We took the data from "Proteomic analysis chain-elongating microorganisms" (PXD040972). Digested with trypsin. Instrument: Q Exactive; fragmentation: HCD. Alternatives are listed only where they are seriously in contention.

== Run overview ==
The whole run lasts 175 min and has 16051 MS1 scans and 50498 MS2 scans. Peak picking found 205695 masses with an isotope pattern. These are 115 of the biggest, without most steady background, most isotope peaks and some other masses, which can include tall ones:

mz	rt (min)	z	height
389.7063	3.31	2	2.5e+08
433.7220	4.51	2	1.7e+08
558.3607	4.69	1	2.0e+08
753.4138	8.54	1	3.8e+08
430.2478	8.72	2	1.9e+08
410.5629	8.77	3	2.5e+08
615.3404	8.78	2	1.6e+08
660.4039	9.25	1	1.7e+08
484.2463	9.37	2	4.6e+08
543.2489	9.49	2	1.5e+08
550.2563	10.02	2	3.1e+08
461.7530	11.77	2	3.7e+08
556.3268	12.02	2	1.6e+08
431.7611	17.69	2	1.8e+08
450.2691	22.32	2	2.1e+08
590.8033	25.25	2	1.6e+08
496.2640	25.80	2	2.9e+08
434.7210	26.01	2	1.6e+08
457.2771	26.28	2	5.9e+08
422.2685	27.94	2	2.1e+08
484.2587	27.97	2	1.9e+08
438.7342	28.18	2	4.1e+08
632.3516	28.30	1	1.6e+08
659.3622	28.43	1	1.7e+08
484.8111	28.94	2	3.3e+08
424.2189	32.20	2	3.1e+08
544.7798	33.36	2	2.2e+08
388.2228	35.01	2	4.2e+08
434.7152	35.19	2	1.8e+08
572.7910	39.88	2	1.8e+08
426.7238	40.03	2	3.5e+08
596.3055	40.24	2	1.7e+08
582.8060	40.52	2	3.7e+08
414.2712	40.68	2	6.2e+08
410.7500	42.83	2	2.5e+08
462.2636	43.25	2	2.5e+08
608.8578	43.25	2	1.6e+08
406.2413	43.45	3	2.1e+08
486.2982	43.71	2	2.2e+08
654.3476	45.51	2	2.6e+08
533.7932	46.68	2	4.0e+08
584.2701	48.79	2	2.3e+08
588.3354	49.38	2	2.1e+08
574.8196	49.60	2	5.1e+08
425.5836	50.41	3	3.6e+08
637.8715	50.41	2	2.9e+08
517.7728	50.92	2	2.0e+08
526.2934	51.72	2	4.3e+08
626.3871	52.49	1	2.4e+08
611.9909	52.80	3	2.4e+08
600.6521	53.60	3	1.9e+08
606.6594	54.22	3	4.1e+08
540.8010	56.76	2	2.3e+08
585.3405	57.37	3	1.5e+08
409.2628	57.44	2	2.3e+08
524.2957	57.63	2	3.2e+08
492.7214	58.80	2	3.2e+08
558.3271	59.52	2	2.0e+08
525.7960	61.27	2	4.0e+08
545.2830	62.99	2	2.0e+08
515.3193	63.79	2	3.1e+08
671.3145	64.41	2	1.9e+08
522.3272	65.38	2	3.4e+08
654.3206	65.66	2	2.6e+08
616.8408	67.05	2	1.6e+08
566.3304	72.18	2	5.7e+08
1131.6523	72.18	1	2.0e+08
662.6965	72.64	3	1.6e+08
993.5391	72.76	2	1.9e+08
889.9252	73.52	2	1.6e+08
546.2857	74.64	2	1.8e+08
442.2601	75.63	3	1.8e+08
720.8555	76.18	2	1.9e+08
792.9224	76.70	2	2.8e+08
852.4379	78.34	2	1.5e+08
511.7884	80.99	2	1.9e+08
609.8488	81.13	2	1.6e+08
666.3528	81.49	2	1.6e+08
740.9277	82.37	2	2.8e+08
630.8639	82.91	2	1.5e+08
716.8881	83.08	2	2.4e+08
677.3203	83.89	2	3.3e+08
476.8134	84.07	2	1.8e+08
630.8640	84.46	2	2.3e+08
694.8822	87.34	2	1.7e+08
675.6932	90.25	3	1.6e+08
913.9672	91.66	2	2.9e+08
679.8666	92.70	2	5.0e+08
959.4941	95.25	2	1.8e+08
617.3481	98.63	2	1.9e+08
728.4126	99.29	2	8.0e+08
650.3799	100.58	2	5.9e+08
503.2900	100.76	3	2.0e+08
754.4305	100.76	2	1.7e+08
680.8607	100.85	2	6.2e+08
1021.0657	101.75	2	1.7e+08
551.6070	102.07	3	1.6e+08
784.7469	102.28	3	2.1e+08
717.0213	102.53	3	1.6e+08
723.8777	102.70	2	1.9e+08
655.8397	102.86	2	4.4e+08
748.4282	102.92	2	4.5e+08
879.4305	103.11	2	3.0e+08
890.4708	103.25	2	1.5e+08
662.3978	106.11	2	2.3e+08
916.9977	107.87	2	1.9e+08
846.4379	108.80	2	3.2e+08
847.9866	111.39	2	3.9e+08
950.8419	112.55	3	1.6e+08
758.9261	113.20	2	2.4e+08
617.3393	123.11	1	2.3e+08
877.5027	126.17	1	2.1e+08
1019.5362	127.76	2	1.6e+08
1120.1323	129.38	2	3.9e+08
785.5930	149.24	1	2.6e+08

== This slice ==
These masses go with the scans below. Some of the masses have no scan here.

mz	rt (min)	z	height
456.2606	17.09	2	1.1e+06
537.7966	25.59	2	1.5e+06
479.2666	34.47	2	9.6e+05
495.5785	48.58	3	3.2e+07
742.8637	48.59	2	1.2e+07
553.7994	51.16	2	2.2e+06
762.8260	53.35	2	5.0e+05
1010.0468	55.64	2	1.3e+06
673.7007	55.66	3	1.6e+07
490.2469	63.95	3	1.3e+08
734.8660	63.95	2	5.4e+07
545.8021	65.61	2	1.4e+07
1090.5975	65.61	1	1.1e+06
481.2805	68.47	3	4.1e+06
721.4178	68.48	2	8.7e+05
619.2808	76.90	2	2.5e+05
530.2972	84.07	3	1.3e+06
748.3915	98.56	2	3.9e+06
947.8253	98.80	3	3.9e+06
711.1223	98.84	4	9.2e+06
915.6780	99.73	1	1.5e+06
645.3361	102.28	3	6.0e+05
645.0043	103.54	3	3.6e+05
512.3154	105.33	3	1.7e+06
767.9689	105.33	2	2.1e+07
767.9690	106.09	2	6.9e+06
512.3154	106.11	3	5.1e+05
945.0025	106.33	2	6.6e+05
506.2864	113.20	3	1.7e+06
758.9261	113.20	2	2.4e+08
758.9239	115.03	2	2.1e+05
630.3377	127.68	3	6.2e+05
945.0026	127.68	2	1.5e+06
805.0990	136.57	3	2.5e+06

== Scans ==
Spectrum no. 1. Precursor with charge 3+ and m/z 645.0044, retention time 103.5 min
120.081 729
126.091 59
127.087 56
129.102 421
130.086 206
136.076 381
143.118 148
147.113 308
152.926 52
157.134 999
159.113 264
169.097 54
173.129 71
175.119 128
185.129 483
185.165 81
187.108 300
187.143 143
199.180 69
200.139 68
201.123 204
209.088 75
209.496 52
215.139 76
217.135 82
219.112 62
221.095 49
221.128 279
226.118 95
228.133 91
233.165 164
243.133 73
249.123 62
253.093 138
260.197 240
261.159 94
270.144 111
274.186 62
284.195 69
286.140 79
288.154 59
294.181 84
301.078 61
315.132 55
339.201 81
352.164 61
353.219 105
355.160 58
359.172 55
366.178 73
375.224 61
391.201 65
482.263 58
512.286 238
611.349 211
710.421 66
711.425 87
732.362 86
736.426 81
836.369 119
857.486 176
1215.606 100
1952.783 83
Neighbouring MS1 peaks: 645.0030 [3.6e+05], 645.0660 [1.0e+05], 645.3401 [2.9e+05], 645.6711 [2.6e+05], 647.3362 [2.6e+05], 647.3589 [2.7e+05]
Peptide call: AIVSVTFDNEFVVHDIK, 99%
Annotated peaks:
120.081 → imm F
129.102 → y1-H2O
130.086 → y1-NH3
147.113 → y1
157.134 → a2
159.113 → internal VS-CO
169.097 → internal VS-H2O
173.129 → internal VT-CO
185.129 → b2
187.108 → internal VS
201.123 → internal VT
221.128 → internal TF-CO
249.123 → internal TF
253.093 → internal HD
260.197 → y2
270.144 → internal SVT-H2O
284.195 → b3
288.154 → internal SVT
352.164 → internal VHD
353.219 → b4-H2O
366.178 → internal HDI
375.224 → y3
512.286 → y4
611.349 → y5
710.421 → y6
732.362 → y12++
857.486 → y7
1215.606 → y10

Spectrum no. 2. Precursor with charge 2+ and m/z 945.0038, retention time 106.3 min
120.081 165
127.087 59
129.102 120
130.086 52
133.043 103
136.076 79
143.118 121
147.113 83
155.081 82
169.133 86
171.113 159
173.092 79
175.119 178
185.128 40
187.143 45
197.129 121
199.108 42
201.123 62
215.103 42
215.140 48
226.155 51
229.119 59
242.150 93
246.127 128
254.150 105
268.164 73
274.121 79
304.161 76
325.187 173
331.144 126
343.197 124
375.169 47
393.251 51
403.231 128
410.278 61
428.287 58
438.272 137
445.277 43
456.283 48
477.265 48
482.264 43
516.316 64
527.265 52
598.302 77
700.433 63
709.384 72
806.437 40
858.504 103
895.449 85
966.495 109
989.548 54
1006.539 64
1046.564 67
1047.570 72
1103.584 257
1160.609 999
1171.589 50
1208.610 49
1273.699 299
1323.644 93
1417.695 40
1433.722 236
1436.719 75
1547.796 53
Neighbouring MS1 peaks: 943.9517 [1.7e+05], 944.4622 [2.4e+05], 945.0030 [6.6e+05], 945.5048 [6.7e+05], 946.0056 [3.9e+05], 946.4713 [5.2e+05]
Peptide call: GLATLC[+57.0215]IGGGMGTALIVER, 99%
Annotated peaks:
133.043 → imm C(cam)
143.118 → a2
155.081 → internal AT-H2O
171.113 → b2
173.092 → internal AT
175.119 → y1
185.128 → internal LA
187.143 → internal TL-CO
197.129 → internal TL-H2O
201.123 → internal VE-CO
215.140 → internal TL
229.119 → internal VE
242.150 → b3
246.127 → internal LC[+57.0215]-CO
274.121 → internal LC[+57.0215]
304.161 → y2
325.187 → b4-H2O
331.144 → internal C[+57.0215]IG
343.197 → b4
375.169 → internal TLC[+57.0215]
403.231 → y3
428.287 → a5
438.272 → b5-H2O
456.283 → b5
516.316 → y4
598.302 → b6-H2O
700.433 → y6
858.504 → y8
989.548 → y9
1046.564 → y10
1047.570 → y10 isotope
1103.584 → y11
1160.609 → y12
1273.699 → y13
1433.722 → y14

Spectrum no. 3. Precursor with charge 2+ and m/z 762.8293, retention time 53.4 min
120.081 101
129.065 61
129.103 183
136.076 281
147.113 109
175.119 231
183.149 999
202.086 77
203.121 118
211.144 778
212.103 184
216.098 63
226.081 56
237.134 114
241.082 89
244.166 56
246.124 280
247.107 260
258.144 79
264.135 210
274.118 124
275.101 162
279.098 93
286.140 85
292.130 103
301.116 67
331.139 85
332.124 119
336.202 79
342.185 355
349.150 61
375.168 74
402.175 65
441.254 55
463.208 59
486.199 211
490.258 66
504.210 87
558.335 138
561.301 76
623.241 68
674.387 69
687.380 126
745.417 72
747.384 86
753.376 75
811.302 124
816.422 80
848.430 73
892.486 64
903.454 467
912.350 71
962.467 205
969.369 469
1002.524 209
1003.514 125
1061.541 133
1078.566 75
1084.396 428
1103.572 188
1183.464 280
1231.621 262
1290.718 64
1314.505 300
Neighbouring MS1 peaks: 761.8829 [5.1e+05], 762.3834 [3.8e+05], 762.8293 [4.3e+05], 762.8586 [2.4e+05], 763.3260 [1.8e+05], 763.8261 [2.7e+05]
Peptide call: PIMVDGTGMC[+57.0215]GAC[+57.0215]R, 99%
Annotated peaks:
175.119 → y1
183.149 → a2
211.144 → b2
216.098 → internal GTG
342.185 → b3
441.254 → b4
463.208 → y4
623.241 → y5
811.302 → y7
912.350 → y8
969.369 → y9
1084.396 → y10
1183.464 → y11
1314.505 → y12

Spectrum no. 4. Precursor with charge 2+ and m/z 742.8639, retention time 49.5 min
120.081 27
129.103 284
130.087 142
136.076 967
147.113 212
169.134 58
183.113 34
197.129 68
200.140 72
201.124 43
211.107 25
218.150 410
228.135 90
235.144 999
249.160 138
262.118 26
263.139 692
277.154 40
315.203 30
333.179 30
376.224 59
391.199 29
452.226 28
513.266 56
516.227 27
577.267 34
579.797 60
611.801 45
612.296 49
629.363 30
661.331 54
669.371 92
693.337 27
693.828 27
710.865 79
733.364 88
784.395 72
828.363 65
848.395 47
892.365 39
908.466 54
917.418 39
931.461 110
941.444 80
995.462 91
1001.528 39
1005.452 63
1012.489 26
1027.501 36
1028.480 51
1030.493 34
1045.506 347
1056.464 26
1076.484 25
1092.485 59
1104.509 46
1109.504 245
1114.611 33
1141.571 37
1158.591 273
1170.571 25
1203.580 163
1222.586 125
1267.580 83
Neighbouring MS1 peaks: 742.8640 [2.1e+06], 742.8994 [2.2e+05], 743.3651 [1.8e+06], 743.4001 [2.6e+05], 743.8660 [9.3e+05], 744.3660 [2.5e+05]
Peptide call: VYINFDRPM[+15.9949]DAK, 99%
Annotated peaks:
120.081 → imm F
129.103 → y1-H2O
130.087 → y1-NH3
136.076 → imm Y
147.113 → y1
200.140 → y2-H2O
201.124 → y2-NH3
218.150 → y2
228.135 → internal IN
235.144 → a2
249.160 → internal YI-CO
262.118 → internal NF
263.139 → b2
277.154 → internal YI
333.179 → y3
376.224 → b3
391.199 → internal YIN
513.266 → y5-CH4SO
516.227 → internal DRPM[+15.9949]
577.267 → y5
579.797 → y10-CH4SO++
611.801 → y10++
661.331 → y11-CH4SO++
669.371 → y6-CH4SO
693.337 → y11++
710.865 → prec-CH4SO++
733.364 → y6
784.395 → y7-CH4SO
848.395 → y7
908.466 → b7
931.461 → y8-CH4SO
995.462 → y8
1045.506 → y9-CH4SO
1092.485 → y9-NH3
1109.504 → y9
1158.591 → y10-CH4SO
1203.580 → b10-CH4SO
1222.586 → y10
1267.580 → b10

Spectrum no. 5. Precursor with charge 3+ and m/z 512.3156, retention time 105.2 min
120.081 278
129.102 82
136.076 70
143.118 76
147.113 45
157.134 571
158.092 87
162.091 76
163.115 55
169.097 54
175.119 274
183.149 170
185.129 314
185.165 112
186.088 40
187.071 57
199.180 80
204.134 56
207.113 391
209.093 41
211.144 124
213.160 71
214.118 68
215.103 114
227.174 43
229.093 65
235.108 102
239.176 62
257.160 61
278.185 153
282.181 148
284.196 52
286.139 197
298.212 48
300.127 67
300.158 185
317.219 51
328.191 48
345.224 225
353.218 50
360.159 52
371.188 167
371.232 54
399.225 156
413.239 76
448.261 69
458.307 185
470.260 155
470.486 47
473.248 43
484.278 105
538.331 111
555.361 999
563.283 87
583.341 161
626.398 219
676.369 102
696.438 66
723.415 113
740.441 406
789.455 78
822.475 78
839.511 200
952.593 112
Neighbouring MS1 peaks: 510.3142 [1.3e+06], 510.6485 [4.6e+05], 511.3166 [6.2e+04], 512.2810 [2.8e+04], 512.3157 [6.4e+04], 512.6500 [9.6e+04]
Peptide call: ALVDAIIVNAPIAVR, 99%
Annotated peaks:
157.134 → a2
158.092 → y1-NH3
169.097 → internal AP
175.119 → y1
183.149 → internal PI-CO
185.129 → b2
185.165 → internal LV-CO
186.088 → internal NA
187.071 → internal DA
199.180 → internal II-CO
211.144 → internal PI
213.160 → internal LV
214.118 → internal VN
215.103 → internal VD
227.174 → internal II
257.160 → y2-NH3
278.185 → y5++
282.181 → internal API
284.196 → b3
286.139 → internal VDA
298.212 → internal AII
345.224 → y3
353.218 → internal APIA
371.232 → a4
399.225 → b4
413.239 → internal DAII
458.307 → y4
470.260 → b5
538.331 → y5-NH3
555.361 → y5
583.341 → b6
626.398 → y6
723.415 → y7-NH3
740.441 → y7
822.475 → y8-NH3
839.511 → y8
952.593 → y9

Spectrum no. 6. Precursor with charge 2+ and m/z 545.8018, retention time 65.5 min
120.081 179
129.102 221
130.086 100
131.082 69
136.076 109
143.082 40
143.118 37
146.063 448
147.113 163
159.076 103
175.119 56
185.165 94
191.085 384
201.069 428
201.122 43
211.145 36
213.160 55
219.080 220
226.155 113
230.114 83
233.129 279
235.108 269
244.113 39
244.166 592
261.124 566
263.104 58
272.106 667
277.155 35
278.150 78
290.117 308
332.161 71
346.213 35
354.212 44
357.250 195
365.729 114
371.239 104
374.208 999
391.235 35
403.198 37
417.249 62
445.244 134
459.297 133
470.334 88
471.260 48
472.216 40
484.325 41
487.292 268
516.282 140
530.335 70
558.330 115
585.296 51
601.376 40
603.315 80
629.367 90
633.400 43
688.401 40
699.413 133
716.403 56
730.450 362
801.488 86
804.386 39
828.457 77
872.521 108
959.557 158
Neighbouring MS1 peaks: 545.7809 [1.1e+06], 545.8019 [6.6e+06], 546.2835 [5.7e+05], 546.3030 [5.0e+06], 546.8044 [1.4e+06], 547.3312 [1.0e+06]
Peptide call: MSAAPYLLPK, 99%
Annotated peaks:
129.102 → y1-H2O
130.086 → y1-NH3
131.082 → internal SA-CO
136.076 → imm Y
143.082 → internal AA
147.113 → y1
159.076 → internal SA
191.085 → a2
201.069 → b2-H2O
211.145 → internal LP
219.080 → b2
226.155 → y2-H2O
230.114 → internal SAA
233.129 → internal PY-CO
244.166 → y2
261.124 → internal PY
272.106 → b3-H2O
277.155 → internal YL
290.117 → b3
332.161 → internal APY
357.250 → y3
365.729 → y6++
374.208 → internal PYL
403.198 → internal AAPY
445.244 → internal APYL
470.334 → y4
487.292 → internal PYLL
633.400 → y5
730.450 → y6
801.488 → y7
872.521 → y8
959.557 → y9

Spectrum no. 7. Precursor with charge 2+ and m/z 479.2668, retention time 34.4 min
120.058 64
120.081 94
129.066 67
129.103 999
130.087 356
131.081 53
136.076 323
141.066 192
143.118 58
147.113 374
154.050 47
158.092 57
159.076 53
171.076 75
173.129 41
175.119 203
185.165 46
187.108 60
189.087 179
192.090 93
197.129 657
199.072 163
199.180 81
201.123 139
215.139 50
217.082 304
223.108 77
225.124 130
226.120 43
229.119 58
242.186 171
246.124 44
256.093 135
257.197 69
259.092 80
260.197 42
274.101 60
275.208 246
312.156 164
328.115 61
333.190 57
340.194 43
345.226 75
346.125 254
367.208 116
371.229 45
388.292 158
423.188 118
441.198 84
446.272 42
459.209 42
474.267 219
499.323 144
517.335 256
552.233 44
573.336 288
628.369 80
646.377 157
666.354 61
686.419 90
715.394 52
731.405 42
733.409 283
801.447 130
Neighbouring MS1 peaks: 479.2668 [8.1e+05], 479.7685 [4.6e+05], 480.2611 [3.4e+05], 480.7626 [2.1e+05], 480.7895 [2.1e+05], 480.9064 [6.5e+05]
Peptide call: [-17.0265]-QLSEELKK, 99%
Annotated peaks:
129.103 → y1-H2O
130.087 → y1-NH3
147.113 → y1
197.129 → a2
225.124 → b2
257.197 → y2-H2O
275.208 → y2
312.156 → b3
328.115 → internal SEE-H2O
346.125 → internal SEE
367.208 → y6++
371.229 → internal ELK
388.292 → y3
423.188 → b4-H2O
441.198 → b4
459.209 → internal LSEE
499.323 → y4-H2O
517.335 → y4
552.233 → b5-H2O
628.369 → y5-H2O
646.377 → y5
715.394 → y6-H2O
733.409 → y6

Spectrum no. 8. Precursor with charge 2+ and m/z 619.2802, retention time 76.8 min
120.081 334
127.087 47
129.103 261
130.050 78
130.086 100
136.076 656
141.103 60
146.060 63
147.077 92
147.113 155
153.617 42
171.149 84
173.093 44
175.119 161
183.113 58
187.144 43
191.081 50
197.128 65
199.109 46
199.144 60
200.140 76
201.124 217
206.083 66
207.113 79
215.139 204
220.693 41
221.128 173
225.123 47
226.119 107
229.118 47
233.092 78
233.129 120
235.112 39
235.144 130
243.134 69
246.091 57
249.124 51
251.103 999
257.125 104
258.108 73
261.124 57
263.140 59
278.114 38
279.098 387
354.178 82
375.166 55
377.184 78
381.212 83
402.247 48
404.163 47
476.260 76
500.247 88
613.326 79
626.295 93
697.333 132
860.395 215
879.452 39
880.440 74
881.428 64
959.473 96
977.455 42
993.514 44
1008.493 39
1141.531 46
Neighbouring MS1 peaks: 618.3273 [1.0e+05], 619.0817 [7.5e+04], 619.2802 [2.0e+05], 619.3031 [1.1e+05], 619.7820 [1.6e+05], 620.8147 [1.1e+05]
Peptide call: DYVYAMNSFK, 99%
Annotated peaks:
120.081 → imm F
129.103 → y1-H2O
130.086 → y1-NH3
136.076 → imm Y
147.113 → y1
235.144 → internal YV-CO
246.091 → internal MN
251.103 → a2
263.140 → internal YV
279.098 → b2
381.212 → y3
626.295 → y5
697.333 → y6
860.395 → y7
959.473 → y8

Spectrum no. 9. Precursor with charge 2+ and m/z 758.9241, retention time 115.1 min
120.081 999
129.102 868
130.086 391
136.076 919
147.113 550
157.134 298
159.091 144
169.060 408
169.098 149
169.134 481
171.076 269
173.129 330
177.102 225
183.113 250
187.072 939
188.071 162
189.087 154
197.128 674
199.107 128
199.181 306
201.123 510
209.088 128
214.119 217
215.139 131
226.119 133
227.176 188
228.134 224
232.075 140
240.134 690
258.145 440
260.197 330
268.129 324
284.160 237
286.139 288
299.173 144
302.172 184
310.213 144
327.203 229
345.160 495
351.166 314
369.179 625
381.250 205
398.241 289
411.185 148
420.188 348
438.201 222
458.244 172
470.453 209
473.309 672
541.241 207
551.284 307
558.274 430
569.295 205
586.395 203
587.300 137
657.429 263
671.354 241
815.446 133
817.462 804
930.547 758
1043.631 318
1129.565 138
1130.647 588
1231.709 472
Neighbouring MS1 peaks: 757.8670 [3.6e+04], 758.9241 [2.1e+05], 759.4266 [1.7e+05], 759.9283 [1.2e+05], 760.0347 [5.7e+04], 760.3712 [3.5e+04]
Peptide call: EGVTSLIC[+57.0215]AINVLK, 99%
Annotated peaks:
129.102 → y1-H2O
130.086 → y1-NH3
147.113 → y1
169.060 → b2-H2O
187.072 → b2
258.145 → a3
260.197 → y2
268.129 → b3-H2O
284.160 → internal TSL-H2O
286.139 → b3
299.173 → internal AIN
302.172 → internal TSL
327.203 → internal INV
345.160 → internal IC[+57.0215]A
369.179 → b4-H2O
398.241 → internal AINV
458.244 → internal LIC[+57.0215]A
473.309 → y4
569.295 → b6-H2O
586.395 → y5
587.300 → b6
657.429 → y6
817.462 → y7
930.547 → y8
1043.631 → y9
1231.709 → y11

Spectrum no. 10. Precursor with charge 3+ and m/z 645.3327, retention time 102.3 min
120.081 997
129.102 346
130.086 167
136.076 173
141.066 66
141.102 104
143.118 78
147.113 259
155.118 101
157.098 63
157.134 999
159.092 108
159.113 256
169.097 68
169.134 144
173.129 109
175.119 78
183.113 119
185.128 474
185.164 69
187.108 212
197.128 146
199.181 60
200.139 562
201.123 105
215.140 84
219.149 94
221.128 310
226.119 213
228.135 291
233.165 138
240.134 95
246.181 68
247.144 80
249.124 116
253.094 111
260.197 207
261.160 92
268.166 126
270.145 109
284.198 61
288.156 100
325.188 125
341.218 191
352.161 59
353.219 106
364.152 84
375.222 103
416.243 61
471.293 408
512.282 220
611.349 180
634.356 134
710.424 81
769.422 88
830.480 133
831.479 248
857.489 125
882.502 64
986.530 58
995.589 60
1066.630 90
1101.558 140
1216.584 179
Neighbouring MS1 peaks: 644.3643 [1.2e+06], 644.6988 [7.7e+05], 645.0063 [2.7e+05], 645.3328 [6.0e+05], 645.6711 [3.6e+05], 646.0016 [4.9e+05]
Compared with scan 1, this peptide measures about 0.98 Da heavier. The peaks in common include that scan's b3, y1, y2, y3, y4, y5, y6 and y7. Moved by the same mass: scan 1's y10 to 1216.584.
Peptide call: AIVSVTFDN[+0.9840]EFVVHDIK, 99%
Annotated peaks:
120.081 → imm F
129.102 → y1-H2O
130.086 → y1-NH3
147.113 → y1
157.134 → a2
185.128 → b2
260.197 → y2
270.145 → internal SVT-H2O
284.198 → b3
288.156 → internal SVT
352.161 → internal VHD
353.219 → b4-H2O
364.152 → internal TFD
375.222 → y3
512.282 → y4
611.349 → y5
710.424 → y6
857.489 → y7
986.530 → y8
1101.558 → y9
1216.584 → y10

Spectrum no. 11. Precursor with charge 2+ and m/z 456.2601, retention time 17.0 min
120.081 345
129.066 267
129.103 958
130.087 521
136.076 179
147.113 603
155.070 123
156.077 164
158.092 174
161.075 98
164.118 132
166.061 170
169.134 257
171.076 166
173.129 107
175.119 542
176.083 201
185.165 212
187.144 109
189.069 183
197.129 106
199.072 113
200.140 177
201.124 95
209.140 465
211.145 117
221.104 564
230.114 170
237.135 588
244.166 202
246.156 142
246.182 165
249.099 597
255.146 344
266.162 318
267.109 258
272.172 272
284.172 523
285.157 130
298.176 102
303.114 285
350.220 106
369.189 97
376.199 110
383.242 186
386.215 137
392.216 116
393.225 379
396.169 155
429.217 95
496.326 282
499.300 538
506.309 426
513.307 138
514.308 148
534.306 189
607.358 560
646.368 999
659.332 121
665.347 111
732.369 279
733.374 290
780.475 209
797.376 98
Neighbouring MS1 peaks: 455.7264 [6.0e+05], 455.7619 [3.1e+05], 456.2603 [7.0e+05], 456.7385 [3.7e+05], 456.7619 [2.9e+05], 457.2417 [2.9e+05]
Peptide call: MGNIIVHK, 99%
Annotated peaks:
129.103 → y1-H2O
130.087 → y1-NH3
147.113 → y1
161.075 → a2
189.069 → b2
266.162 → y2-H2O
284.172 → y2
303.114 → b3
383.242 → y3
496.326 → y4
780.475 → y7

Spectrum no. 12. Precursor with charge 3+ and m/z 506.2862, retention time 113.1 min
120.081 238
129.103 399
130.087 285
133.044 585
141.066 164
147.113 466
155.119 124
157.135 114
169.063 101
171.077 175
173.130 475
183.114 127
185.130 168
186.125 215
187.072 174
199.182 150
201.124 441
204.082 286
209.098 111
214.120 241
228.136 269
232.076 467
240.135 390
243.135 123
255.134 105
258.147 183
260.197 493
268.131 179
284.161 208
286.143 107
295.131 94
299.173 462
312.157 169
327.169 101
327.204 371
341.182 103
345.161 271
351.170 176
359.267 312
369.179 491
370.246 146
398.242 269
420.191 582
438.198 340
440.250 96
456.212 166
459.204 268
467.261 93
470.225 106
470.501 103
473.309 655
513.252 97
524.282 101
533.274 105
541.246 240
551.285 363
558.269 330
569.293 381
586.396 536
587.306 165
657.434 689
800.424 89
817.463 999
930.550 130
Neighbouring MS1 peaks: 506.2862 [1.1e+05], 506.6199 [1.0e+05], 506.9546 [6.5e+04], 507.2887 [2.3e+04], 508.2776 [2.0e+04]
The same neutral mass as scan 9, in a different charge state, but 2 min earlier. The peaks in common include that scan's b6, y1, y2, y4, y5, y6, y7 and y8.
Peptide call: EGVTSLIC[+57.0215]AINVLK, 99%
Annotated peaks:
129.103 → y1-H2O
130.087 → y1-NH3
133.044 → imm C(cam)
147.113 → y1
169.063 → b2-H2O
187.072 → b2
258.147 → a3
260.197 → y2
268.131 → b3-H2O
286.143 → b3
299.173 → internal AIN
327.204 → internal INV
345.161 → internal IC[+57.0215]A
359.267 → y3
369.179 → b4-H2O
398.242 → internal AINV
456.212 → b5-H2O
459.204 → internal C[+57.0215]AIN
473.309 → y4
569.293 → b6-H2O
586.396 → y5
587.306 → b6
657.434 → y6
817.463 → y7
930.550 → y8

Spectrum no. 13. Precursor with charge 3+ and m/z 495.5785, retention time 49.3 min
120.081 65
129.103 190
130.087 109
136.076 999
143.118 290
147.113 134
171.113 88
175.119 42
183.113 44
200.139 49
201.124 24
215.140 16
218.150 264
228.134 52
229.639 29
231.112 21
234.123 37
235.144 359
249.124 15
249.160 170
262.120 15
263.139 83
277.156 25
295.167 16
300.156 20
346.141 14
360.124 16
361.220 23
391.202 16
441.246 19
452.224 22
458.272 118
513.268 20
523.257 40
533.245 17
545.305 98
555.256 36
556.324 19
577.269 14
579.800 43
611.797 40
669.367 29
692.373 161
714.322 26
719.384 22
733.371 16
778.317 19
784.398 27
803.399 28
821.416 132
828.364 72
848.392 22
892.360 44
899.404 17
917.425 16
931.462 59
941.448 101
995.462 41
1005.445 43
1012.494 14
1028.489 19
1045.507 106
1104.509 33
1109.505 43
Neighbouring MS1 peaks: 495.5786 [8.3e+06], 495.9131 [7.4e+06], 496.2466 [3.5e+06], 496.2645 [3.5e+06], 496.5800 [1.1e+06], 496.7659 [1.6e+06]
Same neutral mass as scan 4, at another charge and at about the same time. The peaks in common include scan 4's y1, y2, y5, y6, y7, y8, y9 and y10++.
Peptide call: VYINFDRPM[+15.9949]DAK, 98%
Annotated peaks:
120.081 → imm F
129.103 → y1-H2O
130.087 → y1-NH3
136.076 → imm Y
147.113 → y1
200.139 → y2-H2O
201.124 → y2-NH3
218.150 → y2
228.134 → internal IN
234.123 → internal NF-CO
235.144 → a2
249.160 → internal YI-CO
262.120 → internal NF
263.139 → b2
277.156 → internal YI
360.124 → internal PM[+15.9949]D
513.268 → y5-CH4SO
523.257 → y9-CH4SO++
533.245 → internal NFDR
555.256 → y9++
577.269 → y5
579.800 → y10-CH4SO++
611.797 → y10++
669.367 → y6-CH4SO
733.371 → y6
784.398 → y7-CH4SO
848.392 → y7
931.462 → y8-CH4SO
995.462 → y8
1045.507 → y9-CH4SO
1109.505 → y9

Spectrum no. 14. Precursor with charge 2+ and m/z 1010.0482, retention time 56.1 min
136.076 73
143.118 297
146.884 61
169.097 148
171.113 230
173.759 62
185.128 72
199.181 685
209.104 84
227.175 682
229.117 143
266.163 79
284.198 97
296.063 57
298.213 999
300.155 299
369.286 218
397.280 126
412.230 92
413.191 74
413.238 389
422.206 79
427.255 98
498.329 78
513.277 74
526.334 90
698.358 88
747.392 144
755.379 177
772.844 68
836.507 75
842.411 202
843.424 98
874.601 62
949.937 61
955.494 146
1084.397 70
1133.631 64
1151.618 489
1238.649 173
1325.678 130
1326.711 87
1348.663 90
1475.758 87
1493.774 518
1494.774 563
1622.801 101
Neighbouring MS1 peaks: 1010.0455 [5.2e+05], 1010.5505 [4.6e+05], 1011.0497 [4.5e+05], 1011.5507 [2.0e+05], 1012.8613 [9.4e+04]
Peptide call: IIAVEPASSPVLSGGQTGAHK, 99%
Annotated peaks:
143.118 → internal AV-CO
169.097 → internal PA
171.113 → internal AV
185.128 → internal IA
199.181 → a2
209.104 → internal AH
227.175 → b2
229.117 → internal VE
266.163 → y2-H2O
284.198 → internal IAV
298.213 → b3
300.155 → internal AVE
369.286 → a4
397.280 → b4
412.230 → y4
413.238 → internal IAVE
513.277 → y5
698.358 → y7
747.392 → y16++
755.379 → y8
842.411 → y9
955.494 → y10
1151.618 → y12
1238.649 → y13
1325.678 → y14
1475.758 → y16-H2O
1493.774 → y16
1494.774 → y16 isotope
1622.801 → y17

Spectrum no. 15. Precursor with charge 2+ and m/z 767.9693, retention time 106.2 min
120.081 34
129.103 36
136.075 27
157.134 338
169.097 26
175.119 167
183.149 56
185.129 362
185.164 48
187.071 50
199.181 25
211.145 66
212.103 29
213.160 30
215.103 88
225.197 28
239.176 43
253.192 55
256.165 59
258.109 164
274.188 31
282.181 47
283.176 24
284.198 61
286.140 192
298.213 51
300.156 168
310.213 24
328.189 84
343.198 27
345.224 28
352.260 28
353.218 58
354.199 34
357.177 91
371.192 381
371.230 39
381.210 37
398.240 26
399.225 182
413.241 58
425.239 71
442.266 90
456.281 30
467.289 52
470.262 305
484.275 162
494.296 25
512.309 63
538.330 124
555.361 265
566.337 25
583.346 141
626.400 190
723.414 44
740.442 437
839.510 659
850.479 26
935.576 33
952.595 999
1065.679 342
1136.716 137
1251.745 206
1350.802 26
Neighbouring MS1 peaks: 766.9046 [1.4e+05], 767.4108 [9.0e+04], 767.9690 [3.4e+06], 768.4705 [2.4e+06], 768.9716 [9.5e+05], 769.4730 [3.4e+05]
The same neutral mass as scan 5, in a different charge state. Shared peaks include that scan's b6, y1, y3, y5, y6, y7, y8 and y9.
Peptide call: ALVDAIIVNAPIAVR, 99%
Annotated peaks:
157.134 → a2
169.097 → internal AP
175.119 → y1
183.149 → internal PI-CO
185.129 → b2
185.164 → internal LV-CO
187.071 → internal DA
211.145 → internal PI
213.160 → internal LV
215.103 → internal VD
274.188 → y2
282.181 → internal API
284.198 → b3
286.140 → internal VDA
298.213 → internal AII
300.156 → internal DAI
328.189 → internal LVD
345.224 → y3
353.218 → internal APIA
371.230 → a4
381.210 → b4-H2O
398.240 → internal IVNA
399.225 → b4
413.241 → internal DAII
442.266 → a5
470.262 → b5
538.330 → y5-NH3
555.361 → y5
583.346 → b6
626.400 → y6
723.414 → y7-NH3
740.442 → y7
839.510 → y8
935.576 → y9-NH3
952.595 → y9
1065.679 → y10
1136.716 → y11
1251.745 → y12
1350.802 → y13

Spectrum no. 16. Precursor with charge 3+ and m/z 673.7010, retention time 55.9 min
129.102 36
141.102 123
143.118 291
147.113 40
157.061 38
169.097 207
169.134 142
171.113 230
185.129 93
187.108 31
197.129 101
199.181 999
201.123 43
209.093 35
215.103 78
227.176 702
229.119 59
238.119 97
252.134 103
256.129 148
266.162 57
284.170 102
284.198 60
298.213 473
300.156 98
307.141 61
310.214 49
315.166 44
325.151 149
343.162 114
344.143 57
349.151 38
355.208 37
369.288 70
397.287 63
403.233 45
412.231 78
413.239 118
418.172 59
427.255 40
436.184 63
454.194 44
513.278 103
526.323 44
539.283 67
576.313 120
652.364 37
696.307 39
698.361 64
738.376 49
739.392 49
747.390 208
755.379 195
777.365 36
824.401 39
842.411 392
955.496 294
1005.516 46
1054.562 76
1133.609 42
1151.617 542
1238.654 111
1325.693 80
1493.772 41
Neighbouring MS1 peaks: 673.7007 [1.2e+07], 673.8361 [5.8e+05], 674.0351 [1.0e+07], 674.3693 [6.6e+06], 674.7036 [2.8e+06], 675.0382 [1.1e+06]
Same neutral mass as scan 14, at another charge and at about the same time. Recurring here: that scan's y8, y9, y10, y12, y13, y14, y16 and y16++.
Peptide call: IIAVEPASSPVLSGGQTGAHK, 99%
Annotated peaks:
129.102 → y1-H2O
141.102 → internal PA-CO
143.118 → internal AV-CO
147.113 → y1
169.097 → internal PA
169.134 → internal PV-CO
171.113 → internal AV
185.129 → internal IA
197.129 → internal PV
199.181 → a2
201.123 → internal LS
227.176 → b2
229.119 → internal VE
238.119 → internal PAS-H2O
256.129 → internal PAS
266.162 → y2-H2O
284.170 → y2
284.198 → internal IAV
298.213 → b3
300.156 → internal AVE
310.214 → internal PVL
315.166 → internal LSGG
343.162 → internal PASS
355.208 → y3
412.231 → y4
413.239 → internal IAVE
513.278 → y5
526.323 → b5
539.283 → internal PASSPV
576.313 → y12++
698.361 → y7
747.390 → y16++
755.379 → y8
824.401 → y9-H2O
842.411 → y9
955.496 → y10
1054.562 → y11
1133.609 → y12-H2O
1151.617 → y12
1238.654 → y13
1325.693 → y14
1493.772 → y16

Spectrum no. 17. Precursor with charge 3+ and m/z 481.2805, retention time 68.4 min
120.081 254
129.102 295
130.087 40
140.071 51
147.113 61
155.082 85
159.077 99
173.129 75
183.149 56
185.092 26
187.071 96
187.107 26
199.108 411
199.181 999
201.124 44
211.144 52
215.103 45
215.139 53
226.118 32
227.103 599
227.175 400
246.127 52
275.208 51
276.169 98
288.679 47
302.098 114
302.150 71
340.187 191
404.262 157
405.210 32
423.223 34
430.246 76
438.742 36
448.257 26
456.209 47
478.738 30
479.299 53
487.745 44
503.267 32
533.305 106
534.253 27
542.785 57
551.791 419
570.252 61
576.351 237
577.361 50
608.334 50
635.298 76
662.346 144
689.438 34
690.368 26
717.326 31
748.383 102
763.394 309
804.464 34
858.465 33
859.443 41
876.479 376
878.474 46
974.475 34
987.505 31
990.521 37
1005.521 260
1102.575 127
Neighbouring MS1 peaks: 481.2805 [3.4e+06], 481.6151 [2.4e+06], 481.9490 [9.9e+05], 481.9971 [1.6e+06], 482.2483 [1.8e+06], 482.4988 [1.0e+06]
Peptide call: LIIPELTEETRK, 99%
Annotated peaks:
129.102 → y1-H2O
130.087 → y1-NH3
147.113 → y1
183.149 → internal IP-CO
199.108 → internal PE-CO
199.181 → a2
211.144 → internal IP
215.139 → internal LT
227.103 → internal PE
227.175 → b2
340.187 → internal IPE
404.262 → y3
438.742 → y7++
503.267 → y8++
533.305 → y4
542.785 → y9-H2O++
551.791 → y9++
608.334 → y10++
662.346 → y5
763.394 → y6
858.465 → y7-H2O
876.479 → y7
987.505 → y8-H2O
1005.521 → y8
1102.575 → y9

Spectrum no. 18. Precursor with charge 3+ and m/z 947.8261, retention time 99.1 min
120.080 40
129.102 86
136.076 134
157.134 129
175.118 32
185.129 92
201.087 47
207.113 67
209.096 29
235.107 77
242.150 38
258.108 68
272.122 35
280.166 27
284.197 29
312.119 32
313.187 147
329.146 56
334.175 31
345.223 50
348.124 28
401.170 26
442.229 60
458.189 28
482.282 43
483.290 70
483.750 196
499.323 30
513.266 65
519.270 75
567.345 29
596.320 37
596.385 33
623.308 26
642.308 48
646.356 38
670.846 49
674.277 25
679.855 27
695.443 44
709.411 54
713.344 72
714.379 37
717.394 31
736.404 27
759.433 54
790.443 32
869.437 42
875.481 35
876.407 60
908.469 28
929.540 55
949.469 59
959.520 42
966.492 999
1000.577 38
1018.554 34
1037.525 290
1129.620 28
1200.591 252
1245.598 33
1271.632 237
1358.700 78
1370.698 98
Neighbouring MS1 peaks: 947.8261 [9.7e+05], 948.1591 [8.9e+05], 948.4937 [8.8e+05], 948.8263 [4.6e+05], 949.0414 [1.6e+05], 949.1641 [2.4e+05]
Peptide call: AIQEAEAYKGPSLIVAYAPC[+57.0215]INHGLR, 99%
Annotated peaks:
136.076 → imm Y
157.134 → a2
175.118 → y1
185.129 → b2
201.087 → internal EA
207.113 → internal AY-CO
235.107 → internal AY
242.150 → internal IQ
258.108 → internal QE
272.122 → internal AEA
284.197 → internal IVA
313.187 → b3
329.146 → internal QEA
334.175 → internal VAY
345.223 → y3
442.229 → b4
458.189 → internal QEAE
482.282 → y4
483.750 → y8++
513.266 → b5
519.270 → y9++
596.320 → y5
623.308 → b12++
642.308 → b6
670.846 → b13-H2O++
679.855 → b13++
709.411 → y6
713.344 → b7
869.437 → y7
876.407 → b8
949.469 → y8-NH3
966.492 → y8
1037.525 → y9
1200.591 → y10
1245.598 → b12
1271.632 → y11
1358.700 → b13
1370.698 → y12

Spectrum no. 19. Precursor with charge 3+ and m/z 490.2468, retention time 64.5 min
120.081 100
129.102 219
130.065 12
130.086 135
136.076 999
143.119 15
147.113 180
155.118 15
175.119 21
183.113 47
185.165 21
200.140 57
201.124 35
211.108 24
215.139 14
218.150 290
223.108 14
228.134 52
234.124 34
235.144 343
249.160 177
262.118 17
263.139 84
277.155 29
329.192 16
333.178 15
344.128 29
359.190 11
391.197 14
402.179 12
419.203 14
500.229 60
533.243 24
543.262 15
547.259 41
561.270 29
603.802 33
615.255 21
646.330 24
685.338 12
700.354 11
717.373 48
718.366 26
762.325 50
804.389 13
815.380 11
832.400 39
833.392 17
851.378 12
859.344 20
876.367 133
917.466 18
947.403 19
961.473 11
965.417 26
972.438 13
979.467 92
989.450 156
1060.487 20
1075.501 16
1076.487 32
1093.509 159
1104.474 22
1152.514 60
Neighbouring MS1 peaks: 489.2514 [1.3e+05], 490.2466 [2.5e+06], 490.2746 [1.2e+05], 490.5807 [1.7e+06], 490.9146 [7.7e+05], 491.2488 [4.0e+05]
Relative to scan 4, this peptide measures about 15.99 Da lighter. Shared peaks include that scan's b2, y1, y2 and y3. Moved by the same mass: scan 4's y5 to 561.270, y6 to 717.373, y7 to 832.400, y8 to 979.467, y9 to 1093.509.
Peptide call: VYINFDRPMDAK, 99%
Annotated peaks:
120.081 → imm F
129.102 → y1-H2O
130.086 → y1-NH3
136.076 → imm Y
147.113 → y1
200.140 → y2-H2O
201.124 → y2-NH3
218.150 → y2
228.134 → internal IN
234.124 → internal NF-CO
235.144 → a2
249.160 → internal YI-CO
262.118 → internal NF
263.139 → b2
277.155 → internal YI
333.178 → y3
344.128 → internal PMD
359.190 → y6++
391.197 → internal YIN
419.203 → internal FDR
500.229 → internal DRPM
533.243 → internal NFDR
543.262 → y5-H2O
547.259 → y9++
561.270 → y5
603.802 → y10++
685.338 → y11++
717.373 → y6
815.380 → y7-NH3
832.400 → y7
979.467 → y8
1075.501 → y9-H2O
1076.487 → y9-NH3
1093.509 → y9

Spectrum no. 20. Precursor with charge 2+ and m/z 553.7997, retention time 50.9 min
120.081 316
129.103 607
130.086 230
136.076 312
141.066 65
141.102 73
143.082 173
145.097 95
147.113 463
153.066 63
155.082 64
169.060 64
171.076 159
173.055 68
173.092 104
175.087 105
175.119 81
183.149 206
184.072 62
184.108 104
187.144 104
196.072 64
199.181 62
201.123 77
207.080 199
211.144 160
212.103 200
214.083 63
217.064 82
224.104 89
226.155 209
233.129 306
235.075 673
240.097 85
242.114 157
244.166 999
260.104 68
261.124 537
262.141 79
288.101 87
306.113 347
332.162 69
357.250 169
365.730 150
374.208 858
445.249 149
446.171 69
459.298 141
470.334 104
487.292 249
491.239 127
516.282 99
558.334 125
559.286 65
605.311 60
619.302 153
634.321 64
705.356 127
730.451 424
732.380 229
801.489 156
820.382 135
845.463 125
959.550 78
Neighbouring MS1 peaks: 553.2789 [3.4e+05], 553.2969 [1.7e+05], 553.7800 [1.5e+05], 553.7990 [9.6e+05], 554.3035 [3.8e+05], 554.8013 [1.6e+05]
Against scan 6, the neutral mass is about 16.00 Da heavier. Recurring here: that scan's y1, y2, y3, y4, y6, y6++, y7 and y9. Shifted by that mass: that scan's b2 to 235.075, b3 to 306.113.
Peptide call: M[+15.9949]SAAPYLLPK, 99%
Annotated peaks:
129.103 → y1-H2O
130.086 → y1-NH3
136.076 → imm Y
147.113 → y1
171.076 → b2-CH4SO
207.080 → a2
217.064 → b2-H2O
226.155 → y2-H2O
235.075 → b2
242.114 → b3-CH4SO
244.166 → y2
288.101 → b3-H2O
306.113 → b3
332.162 → internal APY
357.250 → y3
365.730 → y6++
374.208 → internal PYL
470.334 → y4
487.292 → internal PYLL
730.451 → y6
801.489 → y7
959.550 → y9

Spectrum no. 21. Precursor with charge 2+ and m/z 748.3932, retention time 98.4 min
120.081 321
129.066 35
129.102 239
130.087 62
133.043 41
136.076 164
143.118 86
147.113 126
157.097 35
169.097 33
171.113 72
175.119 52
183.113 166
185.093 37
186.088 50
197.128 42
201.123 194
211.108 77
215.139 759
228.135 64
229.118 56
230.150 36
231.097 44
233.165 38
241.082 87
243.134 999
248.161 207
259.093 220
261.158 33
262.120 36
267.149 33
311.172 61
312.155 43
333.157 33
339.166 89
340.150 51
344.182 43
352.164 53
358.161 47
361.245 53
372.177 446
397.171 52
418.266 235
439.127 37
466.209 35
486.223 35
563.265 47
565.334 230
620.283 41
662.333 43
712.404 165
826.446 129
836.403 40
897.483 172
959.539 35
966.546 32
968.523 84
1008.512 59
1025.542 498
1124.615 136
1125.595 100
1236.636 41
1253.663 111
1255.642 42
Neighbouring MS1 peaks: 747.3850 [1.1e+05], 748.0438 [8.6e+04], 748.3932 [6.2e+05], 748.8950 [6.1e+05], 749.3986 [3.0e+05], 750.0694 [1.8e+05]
Peptide call: IEEVGAANFFGITK, 99%
Annotated peaks:
120.081 → imm F
129.066 → internal GA
129.102 → y1-H2O
130.087 → y1-NH3
143.118 → internal GI-CO
147.113 → y1
157.097 → internal VG
171.113 → internal GI
186.088 → internal AN
201.123 → internal EV-CO
211.108 → internal EV-H2O
215.139 → a2
228.135 → internal VGA
229.118 → internal EV
230.150 → y2-H2O
231.097 → internal EE-CO
241.082 → internal EE-H2O
243.134 → b2
248.161 → y2
259.093 → internal EE
262.120 → internal NF
333.157 → internal ANF
340.150 → internal EEV-H2O
344.182 → a3
352.164 → internal FFG
358.161 → internal EEV
361.245 → y3
372.177 → b3
418.266 → y4
466.209 → internal NFFG
565.334 → y5
712.404 → y6
826.446 → y7
897.483 → y8
968.523 → y9
1008.512 → y10-NH3
1025.542 → y10
1124.615 → y11
1236.636 → y12-NH3
1253.663 → y12

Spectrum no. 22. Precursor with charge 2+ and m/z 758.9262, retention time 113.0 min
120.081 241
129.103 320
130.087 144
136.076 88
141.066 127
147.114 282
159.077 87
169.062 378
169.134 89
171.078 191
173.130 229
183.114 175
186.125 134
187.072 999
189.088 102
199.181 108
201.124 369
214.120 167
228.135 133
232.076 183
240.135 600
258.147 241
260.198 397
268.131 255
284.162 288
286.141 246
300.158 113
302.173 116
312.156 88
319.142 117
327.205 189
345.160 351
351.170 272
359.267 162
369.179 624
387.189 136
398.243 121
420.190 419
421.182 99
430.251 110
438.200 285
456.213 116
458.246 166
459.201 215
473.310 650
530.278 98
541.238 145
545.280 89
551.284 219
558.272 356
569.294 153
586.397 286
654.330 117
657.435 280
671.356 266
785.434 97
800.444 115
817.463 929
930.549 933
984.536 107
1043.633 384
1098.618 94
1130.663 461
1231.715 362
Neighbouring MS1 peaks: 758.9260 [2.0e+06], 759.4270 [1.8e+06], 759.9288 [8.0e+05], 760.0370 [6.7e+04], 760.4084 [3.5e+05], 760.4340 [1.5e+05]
The same neutral mass as scan 12, at another charge and at about the same time. Shared peaks include scan 12's y1, y2, y3, y4, y5, y6, y7 and y8.
Peptide call: EGVTSLIC[+57.0215]AINVLK, 99%
Annotated peaks:
129.103 → y1-H2O
130.087 → y1-NH3
147.114 → y1
159.077 → a2
169.062 → b2-H2O
171.078 → internal TS-H2O
173.130 → internal VT-CO
183.114 → internal VT-H2O
186.125 → internal NV-CO
187.072 → b2
189.088 → internal TS
201.124 → internal VT
214.120 → internal NV
228.135 → internal IN
232.076 → internal C[+57.0215]A
258.147 → a3
260.198 → y2
268.131 → b3-H2O
284.162 → internal TSL-H2O
286.141 → b3
302.173 → internal TSL
327.205 → internal INV
345.160 → internal IC[+57.0215]A
359.267 → y3
369.179 → b4-H2O
387.189 → b4
398.243 → internal AINV
456.213 → b5-H2O
458.246 → internal LIC[+57.0215]A
459.201 → internal C[+57.0215]AIN
473.310 → y4
569.294 → b6-H2O
586.397 → y5
657.435 → y6
800.444 → y7-NH3
817.463 → y7
930.549 → y8
1043.633 → y9
1130.663 → y10
1231.715 → y11

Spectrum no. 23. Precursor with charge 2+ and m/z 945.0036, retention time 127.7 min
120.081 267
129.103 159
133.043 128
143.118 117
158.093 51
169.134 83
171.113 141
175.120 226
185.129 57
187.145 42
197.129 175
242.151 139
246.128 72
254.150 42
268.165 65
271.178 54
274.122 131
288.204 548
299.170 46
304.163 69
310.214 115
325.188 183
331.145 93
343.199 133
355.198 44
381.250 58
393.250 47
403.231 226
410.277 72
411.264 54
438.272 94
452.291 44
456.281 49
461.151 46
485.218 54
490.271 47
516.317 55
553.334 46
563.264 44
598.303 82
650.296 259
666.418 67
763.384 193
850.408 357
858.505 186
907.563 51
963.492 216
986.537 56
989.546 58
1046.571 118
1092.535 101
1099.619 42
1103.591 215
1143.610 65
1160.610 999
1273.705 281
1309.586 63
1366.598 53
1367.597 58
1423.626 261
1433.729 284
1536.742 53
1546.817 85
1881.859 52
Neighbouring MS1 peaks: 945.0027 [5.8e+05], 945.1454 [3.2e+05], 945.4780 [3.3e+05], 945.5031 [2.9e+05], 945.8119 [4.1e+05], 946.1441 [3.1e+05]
Same precursor as scan 2, but 21 min later. The peaks in common include that scan's y4, y8, y9, y10, y11, y12, y13 and y14.
Peptide call: GLATLC[+57.0215]IGGGMGTALIVER, 99%
Annotated peaks:
133.043 → imm C(cam)
143.118 → a2
158.093 → y1-NH3
171.113 → b2
175.120 → y1
185.129 → internal LA
242.151 → b3
246.128 → internal LC[+57.0215]-CO
274.122 → internal LC[+57.0215]
304.163 → y2
325.188 → b4-H2O
331.145 → internal C[+57.0215]IG
343.199 → b4
403.231 → y3
438.272 → b5-H2O
456.281 → b5
516.317 → y4
598.303 → b6-H2O
858.505 → y8
989.546 → y9
1046.571 → y10
1103.591 → y11
1160.610 → y12
1273.705 → y13
1433.729 → y14
1546.817 → y15

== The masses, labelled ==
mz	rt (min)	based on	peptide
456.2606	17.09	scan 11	MGNIIVHK
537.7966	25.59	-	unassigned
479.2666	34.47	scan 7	[-17.0265]-QLSEELKK
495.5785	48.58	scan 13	VYINFDRPM[+15.9949]DAK
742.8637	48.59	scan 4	VYINFDRPM[+15.9949]DAK
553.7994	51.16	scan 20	M[+15.9949]SAAPYLLPK
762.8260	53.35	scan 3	PIMVDGTGMC[+57.0215]GAC[+57.0215]R
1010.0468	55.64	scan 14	IIAVEPASSPVLSGGQTGAHK
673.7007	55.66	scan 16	IIAVEPASSPVLSGGQTGAHK
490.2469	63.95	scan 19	VYINFDRPMDAK
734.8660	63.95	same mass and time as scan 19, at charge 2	VYINFDRPMDAK
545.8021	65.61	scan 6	MSAAPYLLPK
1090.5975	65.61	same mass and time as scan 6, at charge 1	MSAAPYLLPK
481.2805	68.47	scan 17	LIIPELTEETRK
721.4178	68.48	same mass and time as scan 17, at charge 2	LIIPELTEETRK
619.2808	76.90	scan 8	DYVYAMNSFK
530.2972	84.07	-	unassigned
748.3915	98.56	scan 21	IEEVGAANFFGITK
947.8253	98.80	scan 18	AIQEAEAYKGPSLIVAYAPC[+57.0215]INHGLR
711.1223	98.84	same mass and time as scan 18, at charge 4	AIQEAEAYKGPSLIVAYAPC[+57.0215]INHGLR
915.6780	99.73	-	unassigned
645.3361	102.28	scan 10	AIVSVTFDN[+0.9840]EFVVHDIK
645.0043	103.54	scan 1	AIVSVTFDNEFVVHDIK
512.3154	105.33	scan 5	ALVDAIIVNAPIAVR
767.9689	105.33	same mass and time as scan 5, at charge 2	ALVDAIIVNAPIAVR
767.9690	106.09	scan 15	ALVDAIIVNAPIAVR
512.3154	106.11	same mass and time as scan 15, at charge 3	ALVDAIIVNAPIAVR
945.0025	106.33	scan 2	GLATLC[+57.0215]IGGGMGTALIVER
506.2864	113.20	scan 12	EGVTSLIC[+57.0215]AINVLK
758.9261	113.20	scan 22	EGVTSLIC[+57.0215]AINVLK
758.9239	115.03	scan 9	EGVTSLIC[+57.0215]AINVLK
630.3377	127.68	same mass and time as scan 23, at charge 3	GLATLC[+57.0215]IGGGMGTALIVER
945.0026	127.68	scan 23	GLATLC[+57.0215]IGGGMGTALIVER
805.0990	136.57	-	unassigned